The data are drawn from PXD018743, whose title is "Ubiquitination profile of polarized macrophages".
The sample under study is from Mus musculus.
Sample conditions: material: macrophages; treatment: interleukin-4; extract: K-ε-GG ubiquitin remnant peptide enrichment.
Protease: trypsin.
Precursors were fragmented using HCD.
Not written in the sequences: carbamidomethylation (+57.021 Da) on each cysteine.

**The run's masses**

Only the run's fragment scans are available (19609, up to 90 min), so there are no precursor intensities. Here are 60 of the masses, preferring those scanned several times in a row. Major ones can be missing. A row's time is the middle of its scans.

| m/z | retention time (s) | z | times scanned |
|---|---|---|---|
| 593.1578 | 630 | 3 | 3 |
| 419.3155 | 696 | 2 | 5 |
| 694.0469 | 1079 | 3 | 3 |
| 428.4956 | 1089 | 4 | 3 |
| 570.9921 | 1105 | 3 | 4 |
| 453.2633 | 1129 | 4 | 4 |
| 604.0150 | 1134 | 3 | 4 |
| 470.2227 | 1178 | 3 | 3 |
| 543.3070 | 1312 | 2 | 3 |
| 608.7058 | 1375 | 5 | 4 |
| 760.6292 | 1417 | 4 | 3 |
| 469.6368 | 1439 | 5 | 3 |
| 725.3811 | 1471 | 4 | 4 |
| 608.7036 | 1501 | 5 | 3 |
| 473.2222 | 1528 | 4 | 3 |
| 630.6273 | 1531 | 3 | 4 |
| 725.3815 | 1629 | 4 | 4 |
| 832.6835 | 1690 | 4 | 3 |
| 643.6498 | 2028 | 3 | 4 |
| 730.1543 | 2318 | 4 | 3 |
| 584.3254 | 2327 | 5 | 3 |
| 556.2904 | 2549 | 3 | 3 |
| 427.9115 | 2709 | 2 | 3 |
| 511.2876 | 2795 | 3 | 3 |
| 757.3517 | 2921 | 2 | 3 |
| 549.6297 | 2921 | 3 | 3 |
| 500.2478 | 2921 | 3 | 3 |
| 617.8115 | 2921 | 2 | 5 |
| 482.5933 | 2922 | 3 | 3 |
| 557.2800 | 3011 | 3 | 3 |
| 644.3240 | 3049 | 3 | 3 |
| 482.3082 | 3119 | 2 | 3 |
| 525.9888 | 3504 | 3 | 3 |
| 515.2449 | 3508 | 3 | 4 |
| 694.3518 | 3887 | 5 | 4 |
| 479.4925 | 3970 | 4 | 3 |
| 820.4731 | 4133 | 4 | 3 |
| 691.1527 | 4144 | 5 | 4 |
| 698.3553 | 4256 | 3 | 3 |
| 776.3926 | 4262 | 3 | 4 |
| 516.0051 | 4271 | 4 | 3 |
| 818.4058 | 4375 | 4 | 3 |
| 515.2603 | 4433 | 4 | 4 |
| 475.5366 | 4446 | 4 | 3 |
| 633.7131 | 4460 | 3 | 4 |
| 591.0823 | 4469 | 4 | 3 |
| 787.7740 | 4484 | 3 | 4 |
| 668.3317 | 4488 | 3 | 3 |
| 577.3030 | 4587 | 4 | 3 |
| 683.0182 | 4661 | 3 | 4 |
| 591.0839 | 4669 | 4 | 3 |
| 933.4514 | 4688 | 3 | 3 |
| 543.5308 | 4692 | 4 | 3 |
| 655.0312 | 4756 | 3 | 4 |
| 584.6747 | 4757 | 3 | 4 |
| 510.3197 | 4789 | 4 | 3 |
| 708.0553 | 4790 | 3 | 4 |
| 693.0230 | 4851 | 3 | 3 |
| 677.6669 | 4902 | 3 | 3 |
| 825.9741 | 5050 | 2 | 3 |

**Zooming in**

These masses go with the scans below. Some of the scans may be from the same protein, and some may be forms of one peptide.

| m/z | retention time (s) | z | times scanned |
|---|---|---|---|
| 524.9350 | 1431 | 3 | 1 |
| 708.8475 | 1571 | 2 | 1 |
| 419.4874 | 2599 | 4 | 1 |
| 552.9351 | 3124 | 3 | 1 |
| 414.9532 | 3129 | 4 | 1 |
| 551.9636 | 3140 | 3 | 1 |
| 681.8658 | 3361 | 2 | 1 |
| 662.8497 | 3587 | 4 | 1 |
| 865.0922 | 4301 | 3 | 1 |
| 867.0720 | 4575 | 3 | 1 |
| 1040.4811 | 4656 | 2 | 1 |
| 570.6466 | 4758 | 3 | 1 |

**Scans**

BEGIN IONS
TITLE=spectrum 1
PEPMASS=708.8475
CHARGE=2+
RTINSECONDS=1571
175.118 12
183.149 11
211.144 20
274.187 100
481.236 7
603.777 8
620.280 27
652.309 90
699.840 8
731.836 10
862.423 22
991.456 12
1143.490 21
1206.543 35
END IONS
Marked peaks:
| m/z | ion |
|---|---|
| 175.118 | y(1) |
| 183.149 | a(2) |
| 211.144 | b(2) |
| 274.187 | y(2) |
| 603.777 | y(9)^2 |
| 620.280 | y(5) |
| 652.309 | y(10)^2 |
| 699.840 | precursor-18^2 |
| 862.423 | y(6) |
| 991.456 | y(7) |
| 1143.490 | b(9) |
| 1206.543 | y(9) |
ID: LPSQEK[GG]ACDVR
Confidence: near certain
Close rivals: n/a
Source protein: E3 ubiquitin-protein ligase RNF213 (Rnf213, E9Q555)

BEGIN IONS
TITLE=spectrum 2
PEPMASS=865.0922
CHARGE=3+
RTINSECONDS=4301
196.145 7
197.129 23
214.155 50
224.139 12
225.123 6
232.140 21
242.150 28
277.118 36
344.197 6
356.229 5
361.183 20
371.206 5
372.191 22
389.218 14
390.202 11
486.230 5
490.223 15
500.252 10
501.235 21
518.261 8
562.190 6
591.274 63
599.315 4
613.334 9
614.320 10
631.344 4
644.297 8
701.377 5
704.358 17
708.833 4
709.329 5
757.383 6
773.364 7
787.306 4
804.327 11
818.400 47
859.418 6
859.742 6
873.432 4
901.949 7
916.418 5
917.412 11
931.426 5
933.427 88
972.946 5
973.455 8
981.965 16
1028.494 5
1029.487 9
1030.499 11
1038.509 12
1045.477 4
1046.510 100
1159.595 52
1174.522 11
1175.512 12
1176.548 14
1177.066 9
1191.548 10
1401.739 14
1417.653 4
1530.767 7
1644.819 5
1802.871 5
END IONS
Marked peaks:
| m/z | ion |
|---|---|
| 214.155 | a(2) |
| 224.139 | b(2)-18 |
| 225.123 | b(2)-17 |
| 232.140 | y(2) |
| 242.150 | b(2) |
| 277.118 | internal FE |
| 356.229 | internal K[GG]I |
| 361.183 | y(3) |
| 371.206 | b(3)-18 |
| 372.191 | b(3)-17 |
| 389.218 | b(3) |
| 390.202 | internal LFE |
| 486.230 | internal NEK[GG] |
| 490.223 | y(4) |
| 500.252 | b(4)-18 |
| 501.235 | b(4)-17 |
| 518.261 | b(4) |
| 591.274 | y(5) |
| 599.315 | internal NEK[GG]I |
| 613.334 | b(5)-18 |
| 614.320 | b(5)-17 |
| 631.344 | b(5) |
| 701.377 | y(11)^2 |
| 704.358 | y(6) |
| 708.833 | b(11)-18^2 |
| 709.329 | b(11)-17^2 |
| 757.383 | y(12)-17^2 |
| 773.364 | b(6)-18 |
| 818.400 | y(7) |
| 859.418 | precursor-17^3 |
| 873.432 | y(14)^2 |
| 901.949 | y(15)^2 |
| 931.426 | b(8)-18 |
| 933.427 | y(8) |
| 973.455 | y(16)-17^2 |
| 981.965 | y(16)^2 |
| 1028.494 | y(9)-18 |
| 1029.487 | y(9)-17 |
| 1030.499 | y(9)-17 isotope |
| 1038.509 | y(17)^2 |
| 1045.477 | b(9)-18 |
| 1046.510 | y(9) |
| 1159.595 | y(10) |
| 1174.522 | b(10)-18 |
| 1175.512 | b(10)-17 |
| 1401.739 | y(11) |
| 1417.653 | b(11)-17 |
| 1530.767 | y(12) |
| 1644.819 | y(13) |
ID: QLFELCGTNEK[GG]IIDNITEEGR
Confidence: near certain
Close rivals: n/a
Source protein: E3 ubiquitin-protein ligase RNF213 (Rnf213, E9Q555)

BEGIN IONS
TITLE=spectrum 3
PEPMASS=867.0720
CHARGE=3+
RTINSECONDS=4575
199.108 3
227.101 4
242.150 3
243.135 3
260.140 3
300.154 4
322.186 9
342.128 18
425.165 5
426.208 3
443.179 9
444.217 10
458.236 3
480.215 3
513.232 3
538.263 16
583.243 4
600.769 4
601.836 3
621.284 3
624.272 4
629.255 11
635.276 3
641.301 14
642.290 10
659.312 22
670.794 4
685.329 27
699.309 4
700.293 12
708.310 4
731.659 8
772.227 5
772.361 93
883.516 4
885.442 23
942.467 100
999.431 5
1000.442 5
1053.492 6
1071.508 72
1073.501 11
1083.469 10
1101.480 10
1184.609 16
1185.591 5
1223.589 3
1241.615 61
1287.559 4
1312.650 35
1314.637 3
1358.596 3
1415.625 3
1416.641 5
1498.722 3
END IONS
Marked peaks:
| m/z | ion |
|---|---|
| 199.108 | internal PE-28 |
| 227.101 | internal PE |
| 242.150 | internal AGL |
| 243.135 | internal LE |
| 300.154 | internal GLE |
| 322.186 | y(2) |
| 342.128 | internal PED |
| 426.208 | b(3)-18 |
| 443.179 | internal PEDT |
| 444.217 | b(3) |
| 458.236 | internal K[GG]SQ |
| 538.263 | y(4) |
| 629.255 | internal PEDTW |
| 635.276 | b(10)-18^2 |
| 641.301 | b(5)-18 |
| 642.290 | b(5)-17 |
| 659.312 | b(5) |
| 670.794 | b(11)-18^2 |
| 685.329 | y(5) |
| 699.309 | b(12)-18^2 |
| 700.293 | internal PEDTWA |
| 708.310 | b(12)^2 |
| 772.361 | y(6) |
| 885.442 | y(7) |
| 942.467 | y(8) |
| 1000.442 | b(8) |
| 1053.492 | y(9)-18 |
| 1071.508 | y(9) |
| 1083.469 | b(9)-18 |
| 1101.480 | b(9) |
| 1184.609 | y(10) |
| 1223.589 | y(11)-18 |
| 1241.615 | y(11) |
| 1287.559 | b(10) |
| 1312.650 | y(12) |
| 1358.596 | b(11) |
| 1415.625 | b(12) |
| 1416.641 | b(12) isotope |
| 1498.722 | y(13) |
ID: NSK[GG]SQPEDTWAGLEGISFSEFR
Confidence: near certain
Close rivals: n/a
Source protein: E3 ubiquitin-protein ligase RNF213 (Rnf213, E9Q555)

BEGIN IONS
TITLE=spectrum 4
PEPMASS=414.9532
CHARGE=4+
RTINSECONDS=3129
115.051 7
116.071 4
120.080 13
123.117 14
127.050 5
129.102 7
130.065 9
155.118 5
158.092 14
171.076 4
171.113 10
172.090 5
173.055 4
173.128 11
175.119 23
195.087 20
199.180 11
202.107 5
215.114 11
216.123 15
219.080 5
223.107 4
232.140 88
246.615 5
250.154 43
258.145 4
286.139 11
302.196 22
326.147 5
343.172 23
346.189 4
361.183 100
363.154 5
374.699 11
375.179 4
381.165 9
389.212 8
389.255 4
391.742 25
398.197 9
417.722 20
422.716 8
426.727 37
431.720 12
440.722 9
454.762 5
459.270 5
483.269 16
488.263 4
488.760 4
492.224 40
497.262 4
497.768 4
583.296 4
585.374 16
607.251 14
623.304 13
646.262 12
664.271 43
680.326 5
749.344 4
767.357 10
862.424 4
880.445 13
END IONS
Marked peaks:
| m/z | ion |
|---|---|
| 158.092 | y(1)-17 |
| 171.113 | internal LG |
| 172.090 | y(3)-18^2 |
| 173.055 | internal GD |
| 175.119 | y(1) |
| 195.087 | b(2) |
| 215.114 | y(2)-17 |
| 232.140 | y(2) |
| 246.615 | y(4)^2 |
| 258.145 | internal GSL |
| 286.139 | internal LGD |
| 343.172 | y(3)-18 |
| 361.183 | y(3) |
| 363.154 | b(3)-18 |
| 375.179 | b(6)-18^2 |
| 381.165 | b(3) |
| 431.720 | b(7)-18^2 |
| 440.722 | b(7)^2 |
| 488.263 | b(8)-18^2 |
| 488.760 | b(8)-18^2 isotope |
| 492.224 | y(4) |
| 497.262 | b(8)^2 |
| 583.296 | b(10)^2 |
| 607.251 | y(5) |
| 623.304 | b(4) |
| 646.262 | y(6)-18 |
| 664.271 | y(6) |
| 680.326 | b(5) |
| 749.344 | b(6)-18 |
| 767.357 | b(6) |
| 862.424 | b(7)-18 |
| 880.445 | b(7) |
ID: HGWK[GG]GSLLGDMEGR
Confidence: near certain
Close rivals: n/a
Source protein: E3 ubiquitin-protein ligase RNF213 (Rnf213, E9Q555)

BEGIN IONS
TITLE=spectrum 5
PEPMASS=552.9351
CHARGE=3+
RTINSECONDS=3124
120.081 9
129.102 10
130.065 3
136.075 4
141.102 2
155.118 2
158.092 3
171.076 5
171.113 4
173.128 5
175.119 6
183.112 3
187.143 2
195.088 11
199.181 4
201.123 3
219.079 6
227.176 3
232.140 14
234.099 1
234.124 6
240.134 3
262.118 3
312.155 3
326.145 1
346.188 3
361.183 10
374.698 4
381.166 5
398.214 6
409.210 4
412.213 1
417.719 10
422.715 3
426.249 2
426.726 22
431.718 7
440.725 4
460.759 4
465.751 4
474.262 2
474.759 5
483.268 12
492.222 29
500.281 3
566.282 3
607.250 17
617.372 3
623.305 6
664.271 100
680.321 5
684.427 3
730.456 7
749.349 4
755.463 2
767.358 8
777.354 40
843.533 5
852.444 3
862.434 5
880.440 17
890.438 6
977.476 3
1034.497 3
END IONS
Same neutral mass as scan 4, in a different charge state and at about the same time. Shared peaks include that scan's b(7), b(7)^2, y(1), y(2), y(3), y(4), y(5) and y(6).
Marked peaks:
| m/z | ion |
|---|---|
| 158.092 | y(1)-17 |
| 171.113 | internal LG |
| 173.128 | internal SL-28 |
| 175.119 | y(1) |
| 183.112 | internal SL-18 |
| 195.088 | b(2) |
| 199.181 | internal LL-28 |
| 201.123 | internal SL |
| 227.176 | internal LL |
| 232.140 | y(2) |
| 312.155 | b(4)^2 |
| 361.183 | y(3) |
| 381.166 | b(3) |
| 431.718 | b(7)-18^2 |
| 440.725 | b(7)^2 |
| 492.222 | y(4) |
| 500.281 | internal K[GG]GSL |
| 607.250 | y(5) |
| 623.305 | b(4) |
| 664.271 | y(6) |
| 680.321 | b(5) |
| 749.349 | b(6)-18 |
| 767.358 | b(6) |
| 777.354 | y(7) |
| 852.444 | a(7) |
| 862.434 | b(7)-18 |
| 880.440 | b(7) |
| 890.438 | y(8) |
| 977.476 | y(9) |
| 1034.497 | y(10) |
ID: HGWK[GG]GSLLGDMEGR
Confidence: near certain
Close rivals: n/a
Source protein: E3 ubiquitin-protein ligase RNF213 (Rnf213, E9Q555)

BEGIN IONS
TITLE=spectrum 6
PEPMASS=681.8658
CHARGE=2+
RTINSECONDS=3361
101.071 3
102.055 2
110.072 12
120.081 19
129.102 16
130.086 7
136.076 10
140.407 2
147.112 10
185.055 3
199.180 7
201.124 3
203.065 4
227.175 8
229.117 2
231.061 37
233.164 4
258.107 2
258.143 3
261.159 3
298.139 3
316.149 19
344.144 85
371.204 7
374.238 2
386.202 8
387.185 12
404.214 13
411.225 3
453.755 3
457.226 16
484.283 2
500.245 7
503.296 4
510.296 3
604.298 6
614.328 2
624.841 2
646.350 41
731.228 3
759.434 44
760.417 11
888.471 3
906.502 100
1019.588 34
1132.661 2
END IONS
Marked peaks:
| m/z | ion |
|---|---|
| 101.071 | imm Q |
| 102.055 | imm E |
| 120.081 | imm F |
| 129.102 | y(1)-18 |
| 130.086 | y(1)-17 |
| 147.112 | y(1) |
| 199.180 | internal LL-28 |
| 201.124 | internal DL-28 |
| 203.065 | a(2) |
| 227.175 | internal LL |
| 229.117 | internal DL |
| 231.061 | b(2) |
| 233.164 | internal LF-28 |
| 258.107 | internal QE |
| 258.143 | y(2)-18 |
| 261.159 | internal LF |
| 316.149 | a(3) |
| 344.144 | b(3) |
| 371.204 | internal K[GG]Q |
| 386.202 | y(3)-18 |
| 387.185 | y(3)-17 |
| 404.214 | y(3) |
| 453.755 | y(6)^2 |
| 457.226 | b(4) |
| 500.245 | internal K[GG]QE |
| 503.296 | internal FLK[GG] |
| 510.296 | y(7)^2 |
| 604.298 | b(5) |
| 646.350 | y(4) |
| 759.434 | y(5) |
| 906.502 | y(6) |
| 1019.588 | y(7) |
| 1132.661 | y(8) |
ID: DDLLFLK[GG]QEK
Confidence: near certain
Close rivals: n/a
Source protein: E3 ubiquitin-protein ligase RNF213 (Rnf213, E9Q555)

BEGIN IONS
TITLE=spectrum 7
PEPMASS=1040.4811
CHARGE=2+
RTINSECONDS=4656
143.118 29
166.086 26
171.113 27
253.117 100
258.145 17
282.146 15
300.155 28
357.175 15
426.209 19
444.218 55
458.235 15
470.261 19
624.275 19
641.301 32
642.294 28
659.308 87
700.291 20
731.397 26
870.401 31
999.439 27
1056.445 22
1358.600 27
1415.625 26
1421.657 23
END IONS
Compared with scan 3, this peptide measures about 519.25 Da lighter. Recurring here: that scan's b(3), b(5), b(11) and b(12). Shifted by that mass: scan 3's y(5) to 166.086 (y(1) here), y(6) to 253.117 (y(2) here).
Marked peaks:
| m/z | ion |
|---|---|
| 143.118 | internal GL-28 |
| 166.086 | y(1) |
| 171.113 | internal GL |
| 253.117 | y(2) |
| 258.145 | internal GIS |
| 282.146 | internal GLE-18 |
| 300.155 | internal GLE |
| 357.175 | internal GLEG |
| 426.209 | b(3)-18 |
| 444.218 | b(3) |
| 458.235 | internal K[GG]SQ |
| 641.301 | b(5)-18 |
| 659.308 | b(5) |
| 700.291 | internal PEDTWA |
| 1358.600 | b(11) |
| 1415.625 | b(12) |
| 1421.657 | y(13) |
ID: NSK[GG]SQPEDTWAGLEGISF
Confidence: very likely
Close rivals: n/a
Source protein: E3 ubiquitin-protein ligase RNF213 (Rnf213, E9Q555)

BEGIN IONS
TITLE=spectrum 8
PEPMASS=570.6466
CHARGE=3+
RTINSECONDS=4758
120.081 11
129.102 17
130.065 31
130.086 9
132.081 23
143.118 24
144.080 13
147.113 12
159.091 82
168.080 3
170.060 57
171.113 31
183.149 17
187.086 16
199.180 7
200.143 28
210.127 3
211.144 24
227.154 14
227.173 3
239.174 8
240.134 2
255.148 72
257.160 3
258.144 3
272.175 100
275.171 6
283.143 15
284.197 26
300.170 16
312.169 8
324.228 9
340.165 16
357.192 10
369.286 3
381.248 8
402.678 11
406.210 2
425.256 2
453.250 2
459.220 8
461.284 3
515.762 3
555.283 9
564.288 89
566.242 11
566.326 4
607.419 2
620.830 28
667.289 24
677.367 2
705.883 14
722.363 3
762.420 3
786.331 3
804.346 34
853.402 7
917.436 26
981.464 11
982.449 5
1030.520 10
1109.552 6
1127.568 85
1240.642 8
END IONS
Marked peaks:
| m/z | ion |
|---|---|
| 129.102 | y(1)-18 |
| 130.086 | y(1)-17 |
| 143.118 | internal LG-28 |
| 147.113 | y(1) |
| 159.091 | imm W |
| 171.113 | internal LG |
| 183.149 | internal LP-28 |
| 199.180 | internal IL-28 |
| 211.144 | internal LP |
| 227.173 | internal IL |
| 257.160 | y(2)-18 |
| 258.144 | y(2)-17 |
| 272.175 | a(2) |
| 275.171 | y(2) |
| 284.197 | internal LGI |
| 300.170 | b(2) |
| 324.228 | internal ILP |
| 357.192 | b(3) |
| 381.248 | internal GILP |
| 402.678 | y(6)^2 |
| 406.210 | y(3) |
| 459.220 | y(7)^2 |
| 461.284 | internal PLLH |
| 515.762 | y(8)^2 |
| 555.283 | y(9)-18^2 |
| 564.288 | y(9)^2 |
| 566.242 | y(4) |
| 620.830 | y(10)^2 |
| 667.289 | y(5) |
| 677.367 | y(11)^2 |
| 705.883 | y(12)^2 |
| 722.363 | internal PLLHTC |
| 762.420 | y(13)^2 |
| 786.331 | y(6)-18 |
| 804.346 | y(6) |
| 917.436 | y(7) |
| 1030.520 | y(8) |
| 1109.552 | y(9)-18 |
| 1127.568 | y(9) |
| 1240.642 | y(10) |
ID: WLGILPLLHTCMQK
Confidence: near certain
Close rivals: n/a
Source protein: E3 ubiquitin-protein ligase RNF213 (Rnf213, E9Q555)

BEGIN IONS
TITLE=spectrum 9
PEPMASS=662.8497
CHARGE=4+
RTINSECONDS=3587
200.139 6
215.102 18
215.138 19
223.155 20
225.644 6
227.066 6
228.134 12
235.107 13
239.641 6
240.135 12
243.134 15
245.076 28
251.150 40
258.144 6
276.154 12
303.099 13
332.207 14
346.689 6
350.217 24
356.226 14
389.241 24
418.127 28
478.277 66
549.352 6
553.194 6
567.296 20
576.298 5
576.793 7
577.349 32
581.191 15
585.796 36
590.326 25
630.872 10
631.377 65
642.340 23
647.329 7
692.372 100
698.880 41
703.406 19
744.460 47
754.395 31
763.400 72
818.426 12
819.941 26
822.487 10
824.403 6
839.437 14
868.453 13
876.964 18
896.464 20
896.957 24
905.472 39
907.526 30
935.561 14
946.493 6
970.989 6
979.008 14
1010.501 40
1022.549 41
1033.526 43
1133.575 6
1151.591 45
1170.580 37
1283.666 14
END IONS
Marked peaks:
| m/z | ion |
|---|---|
| 200.139 | internal VQ-28 |
| 215.102 | internal VD |
| 215.138 | internal IE-28 |
| 223.155 | a(2) |
| 228.134 | internal VQ |
| 239.641 | b(4)^2 |
| 243.134 | internal IE |
| 251.150 | b(2) |
| 332.207 | b(3)-18 |
| 346.689 | b(6)^2 |
| 350.217 | b(3) |
| 478.277 | b(4) |
| 549.352 | a(5) |
| 576.793 | y(9)-18^2 |
| 577.349 | b(5) |
| 585.796 | y(9)^2 |
| 590.326 | y(4) |
| 642.340 | y(10)^2 |
| 692.372 | b(6) |
| 698.880 | y(11)^2 |
| 703.406 | y(5) |
| 754.395 | y(12)-18^2 |
| 763.400 | y(12)^2 |
| 818.426 | y(6) |
| 819.941 | y(13)^2 |
| 839.437 | b(7) |
| 868.453 | y(14)-17^2 |
| 876.964 | y(14)^2 |
| 896.464 | b(8) |
| 896.957 | y(15)-17^2 |
| 905.472 | y(15)^2 |
| 946.493 | y(7) |
| 979.008 | y(16)^2 |
| 1010.501 | b(9) |
| 1033.526 | y(8) |
| 1170.580 | y(9) |
| 1283.666 | y(10) |
ID: HLVQVDFGNIEIIHSQDLSNK[GG]K
Confidence: near certain
Close rivals: n/a
Source protein: E3 ubiquitin-protein ligase RNF213 (Rnf213, E9Q555)

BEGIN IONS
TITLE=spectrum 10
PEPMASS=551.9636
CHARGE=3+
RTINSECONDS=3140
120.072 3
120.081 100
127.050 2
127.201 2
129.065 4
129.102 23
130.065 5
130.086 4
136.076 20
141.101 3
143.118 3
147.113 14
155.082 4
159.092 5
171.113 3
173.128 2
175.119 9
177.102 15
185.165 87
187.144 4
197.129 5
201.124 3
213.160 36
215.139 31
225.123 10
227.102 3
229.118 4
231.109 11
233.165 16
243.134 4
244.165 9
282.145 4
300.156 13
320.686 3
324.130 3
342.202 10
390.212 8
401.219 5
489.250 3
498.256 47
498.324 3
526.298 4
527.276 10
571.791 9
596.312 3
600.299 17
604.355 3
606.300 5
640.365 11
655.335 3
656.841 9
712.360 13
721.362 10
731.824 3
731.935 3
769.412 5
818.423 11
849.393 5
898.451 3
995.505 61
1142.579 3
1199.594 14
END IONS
Marked peaks:
| m/z | ion |
|---|---|
| 120.081 | imm F |
| 129.102 | y(1)-18 |
| 130.086 | y(1)-17 |
| 143.118 | internal IG-28 |
| 147.113 | y(1) |
| 159.092 | imm W |
| 171.113 | internal IG |
| 185.165 | a(2) |
| 201.124 | internal VE-28 |
| 213.160 | b(2) |
| 215.139 | internal EI-28 |
| 225.123 | internal EI-18 |
| 227.102 | internal PE |
| 229.118 | internal VE |
| 243.134 | internal EI |
| 282.145 | internal EIG-18 |
| 300.156 | internal EIG |
| 342.202 | b(3) |
| 390.212 | y(3) |
| 489.250 | y(7)-18^2 |
| 498.256 | y(7)^2 |
| 527.276 | y(4) |
| 571.791 | y(8)^2 |
| 600.299 | y(9)^2 |
| 606.300 | internal PEK[GG]H |
| 656.841 | y(10)^2 |
| 712.360 | y(11)-18^2 |
| 721.362 | y(11)^2 |
| 769.412 | y(5) |
| 849.393 | internal PEK[GG]HGW |
| 898.451 | y(6) |
| 995.505 | y(7) |
| 1142.579 | y(8) |
| 1199.594 | y(9) |
ID: LVEIGFPEK[GG]HGWK
Confidence: near certain
Close rivals: n/a
Source protein: E3 ubiquitin-protein ligase RNF213 (Rnf213, E9Q555)

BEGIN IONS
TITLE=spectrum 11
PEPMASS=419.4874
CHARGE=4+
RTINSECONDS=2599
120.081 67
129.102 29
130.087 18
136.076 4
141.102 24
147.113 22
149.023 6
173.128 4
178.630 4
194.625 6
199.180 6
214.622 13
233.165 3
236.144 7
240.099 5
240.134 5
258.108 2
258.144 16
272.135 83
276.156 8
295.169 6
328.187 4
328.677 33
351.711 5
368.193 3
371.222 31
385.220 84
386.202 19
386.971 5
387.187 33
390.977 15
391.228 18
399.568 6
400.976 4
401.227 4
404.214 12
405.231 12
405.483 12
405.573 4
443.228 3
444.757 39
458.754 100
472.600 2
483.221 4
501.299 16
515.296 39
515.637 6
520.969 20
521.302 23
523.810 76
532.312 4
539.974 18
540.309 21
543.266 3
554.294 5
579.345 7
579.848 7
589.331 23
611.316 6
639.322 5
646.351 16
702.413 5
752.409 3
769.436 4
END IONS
Against scan 6, this peptide measures about 312.20 Da heavier. Shared peaks include that scan's y(1), y(3) and y(4). Moved by the same mass: scan 6's b(2) to 543.266 (b(4) here), b(4) to 769.436 (b(6) here).
Marked peaks:
| m/z | ion |
|---|---|
| 120.081 | imm F |
| 129.102 | y(1)-18 |
| 130.087 | y(1)-17 |
| 147.113 | y(1) |
| 214.622 | b(3)^2 |
| 240.099 | internal QE-18 |
| 258.108 | internal QE |
| 258.144 | y(2)-18 |
| 272.135 | b(4)^2 |
| 276.156 | y(2) |
| 328.677 | b(5)^2 |
| 385.220 | b(6)^2 |
| 386.202 | y(3)-18 |
| 387.187 | y(3)-17 |
| 404.214 | y(3) |
| 458.754 | b(7)^2 |
| 515.296 | b(8)^2 |
| 543.266 | b(4) |
| 639.322 | b(5)-17 |
| 646.351 | y(4) |
| 752.409 | b(6)-17 |
| 769.436 | b(6) |
ID: RRDDLLFLK[GG]QEK
Confidence: near certain
Close rivals: n/a
Source protein: E3 ubiquitin-protein ligase RNF213 (Rnf213, E9Q555)

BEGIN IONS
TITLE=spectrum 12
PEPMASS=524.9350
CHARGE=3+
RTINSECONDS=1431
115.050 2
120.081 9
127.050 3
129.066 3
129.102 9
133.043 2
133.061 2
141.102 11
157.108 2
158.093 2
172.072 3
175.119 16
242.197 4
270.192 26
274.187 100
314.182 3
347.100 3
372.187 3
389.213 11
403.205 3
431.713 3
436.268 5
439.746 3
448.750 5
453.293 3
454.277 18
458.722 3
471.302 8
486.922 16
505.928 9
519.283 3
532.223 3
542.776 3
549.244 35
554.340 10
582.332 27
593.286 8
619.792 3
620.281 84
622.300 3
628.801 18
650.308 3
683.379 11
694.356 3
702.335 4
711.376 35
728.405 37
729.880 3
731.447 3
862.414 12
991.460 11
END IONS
Relative to scan 1, this peptide measures about 156.10 Da heavier. The peaks in common include that scan's y(1), y(2), y(5), y(6) and y(7).
Marked peaks:
| m/z | ion |
|---|---|
| 133.043 | imm C(cam) |
| 157.108 | y(1)-18 |
| 158.093 | y(1)-17 |
| 175.119 | y(1) |
| 242.197 | a(2) |
| 270.192 | b(2) |
| 274.187 | y(2) |
| 314.182 | internal K[GG]A |
| 347.100 | internal ACD |
| 372.187 | y(3)-17 |
| 389.213 | y(3) |
| 431.713 | y(6)^2 |
| 436.268 | b(4)-18 |
| 454.277 | b(4) |
| 532.223 | y(4)-17 |
| 549.244 | y(4) |
| 554.340 | a(5) |
| 582.332 | b(5) |
| 620.281 | y(5) |
| 650.308 | b(10)^2 |
| 683.379 | a(6) |
| 694.356 | b(6)-17 |
| 711.376 | b(6) |
| 862.414 | y(6) |
| 991.460 | y(7) |
ID: RLPSQEK[GG]ACDVR
Confidence: near certain
Close rivals: n/a
Source protein: E3 ubiquitin-protein ligase RNF213 (Rnf213, E9Q555)

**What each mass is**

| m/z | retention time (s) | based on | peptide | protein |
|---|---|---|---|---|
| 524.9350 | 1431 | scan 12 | RLPSQEK[GG]ACDVR | Rnf213 |
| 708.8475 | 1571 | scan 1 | LPSQEK[GG]ACDVR | Rnf213 |
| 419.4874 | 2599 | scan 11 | RRDDLLFLK[GG]QEK | Rnf213 |
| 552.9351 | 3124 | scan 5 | HGWK[GG]GSLLGDMEGR | Rnf213 |
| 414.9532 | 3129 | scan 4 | HGWK[GG]GSLLGDMEGR | Rnf213 |
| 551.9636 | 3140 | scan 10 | LVEIGFPEK[GG]HGWK | Rnf213 |
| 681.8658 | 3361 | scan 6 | DDLLFLK[GG]QEK | Rnf213 |
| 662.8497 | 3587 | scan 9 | HLVQVDFGNIEIIHSQDLSNK[GG]K | Rnf213 |
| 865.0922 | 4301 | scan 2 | QLFELCGTNEK[GG]IIDNITEEGR | Rnf213 |
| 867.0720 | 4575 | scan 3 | NSK[GG]SQPEDTWAGLEGISFSEFR | Rnf213 |
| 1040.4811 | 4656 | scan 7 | NSK[GG]SQPEDTWAGLEGISF | Rnf213 |
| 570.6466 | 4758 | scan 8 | WLGILPLLHTCMQK | Rnf213 |

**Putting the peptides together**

- Scans 1, 2, 3, 4, 5, 6, 7, 8, 9, 10, 11 and 12: 11 peptides of E3 ubiquitin-protein ligase RNF213 (Rnf213, E9Q555). These scans cover residues 664-677, 683-704, 915-937, 1036-1056, 1103-1114, 1120-1131 and 1146-1167 of its 5148 residues.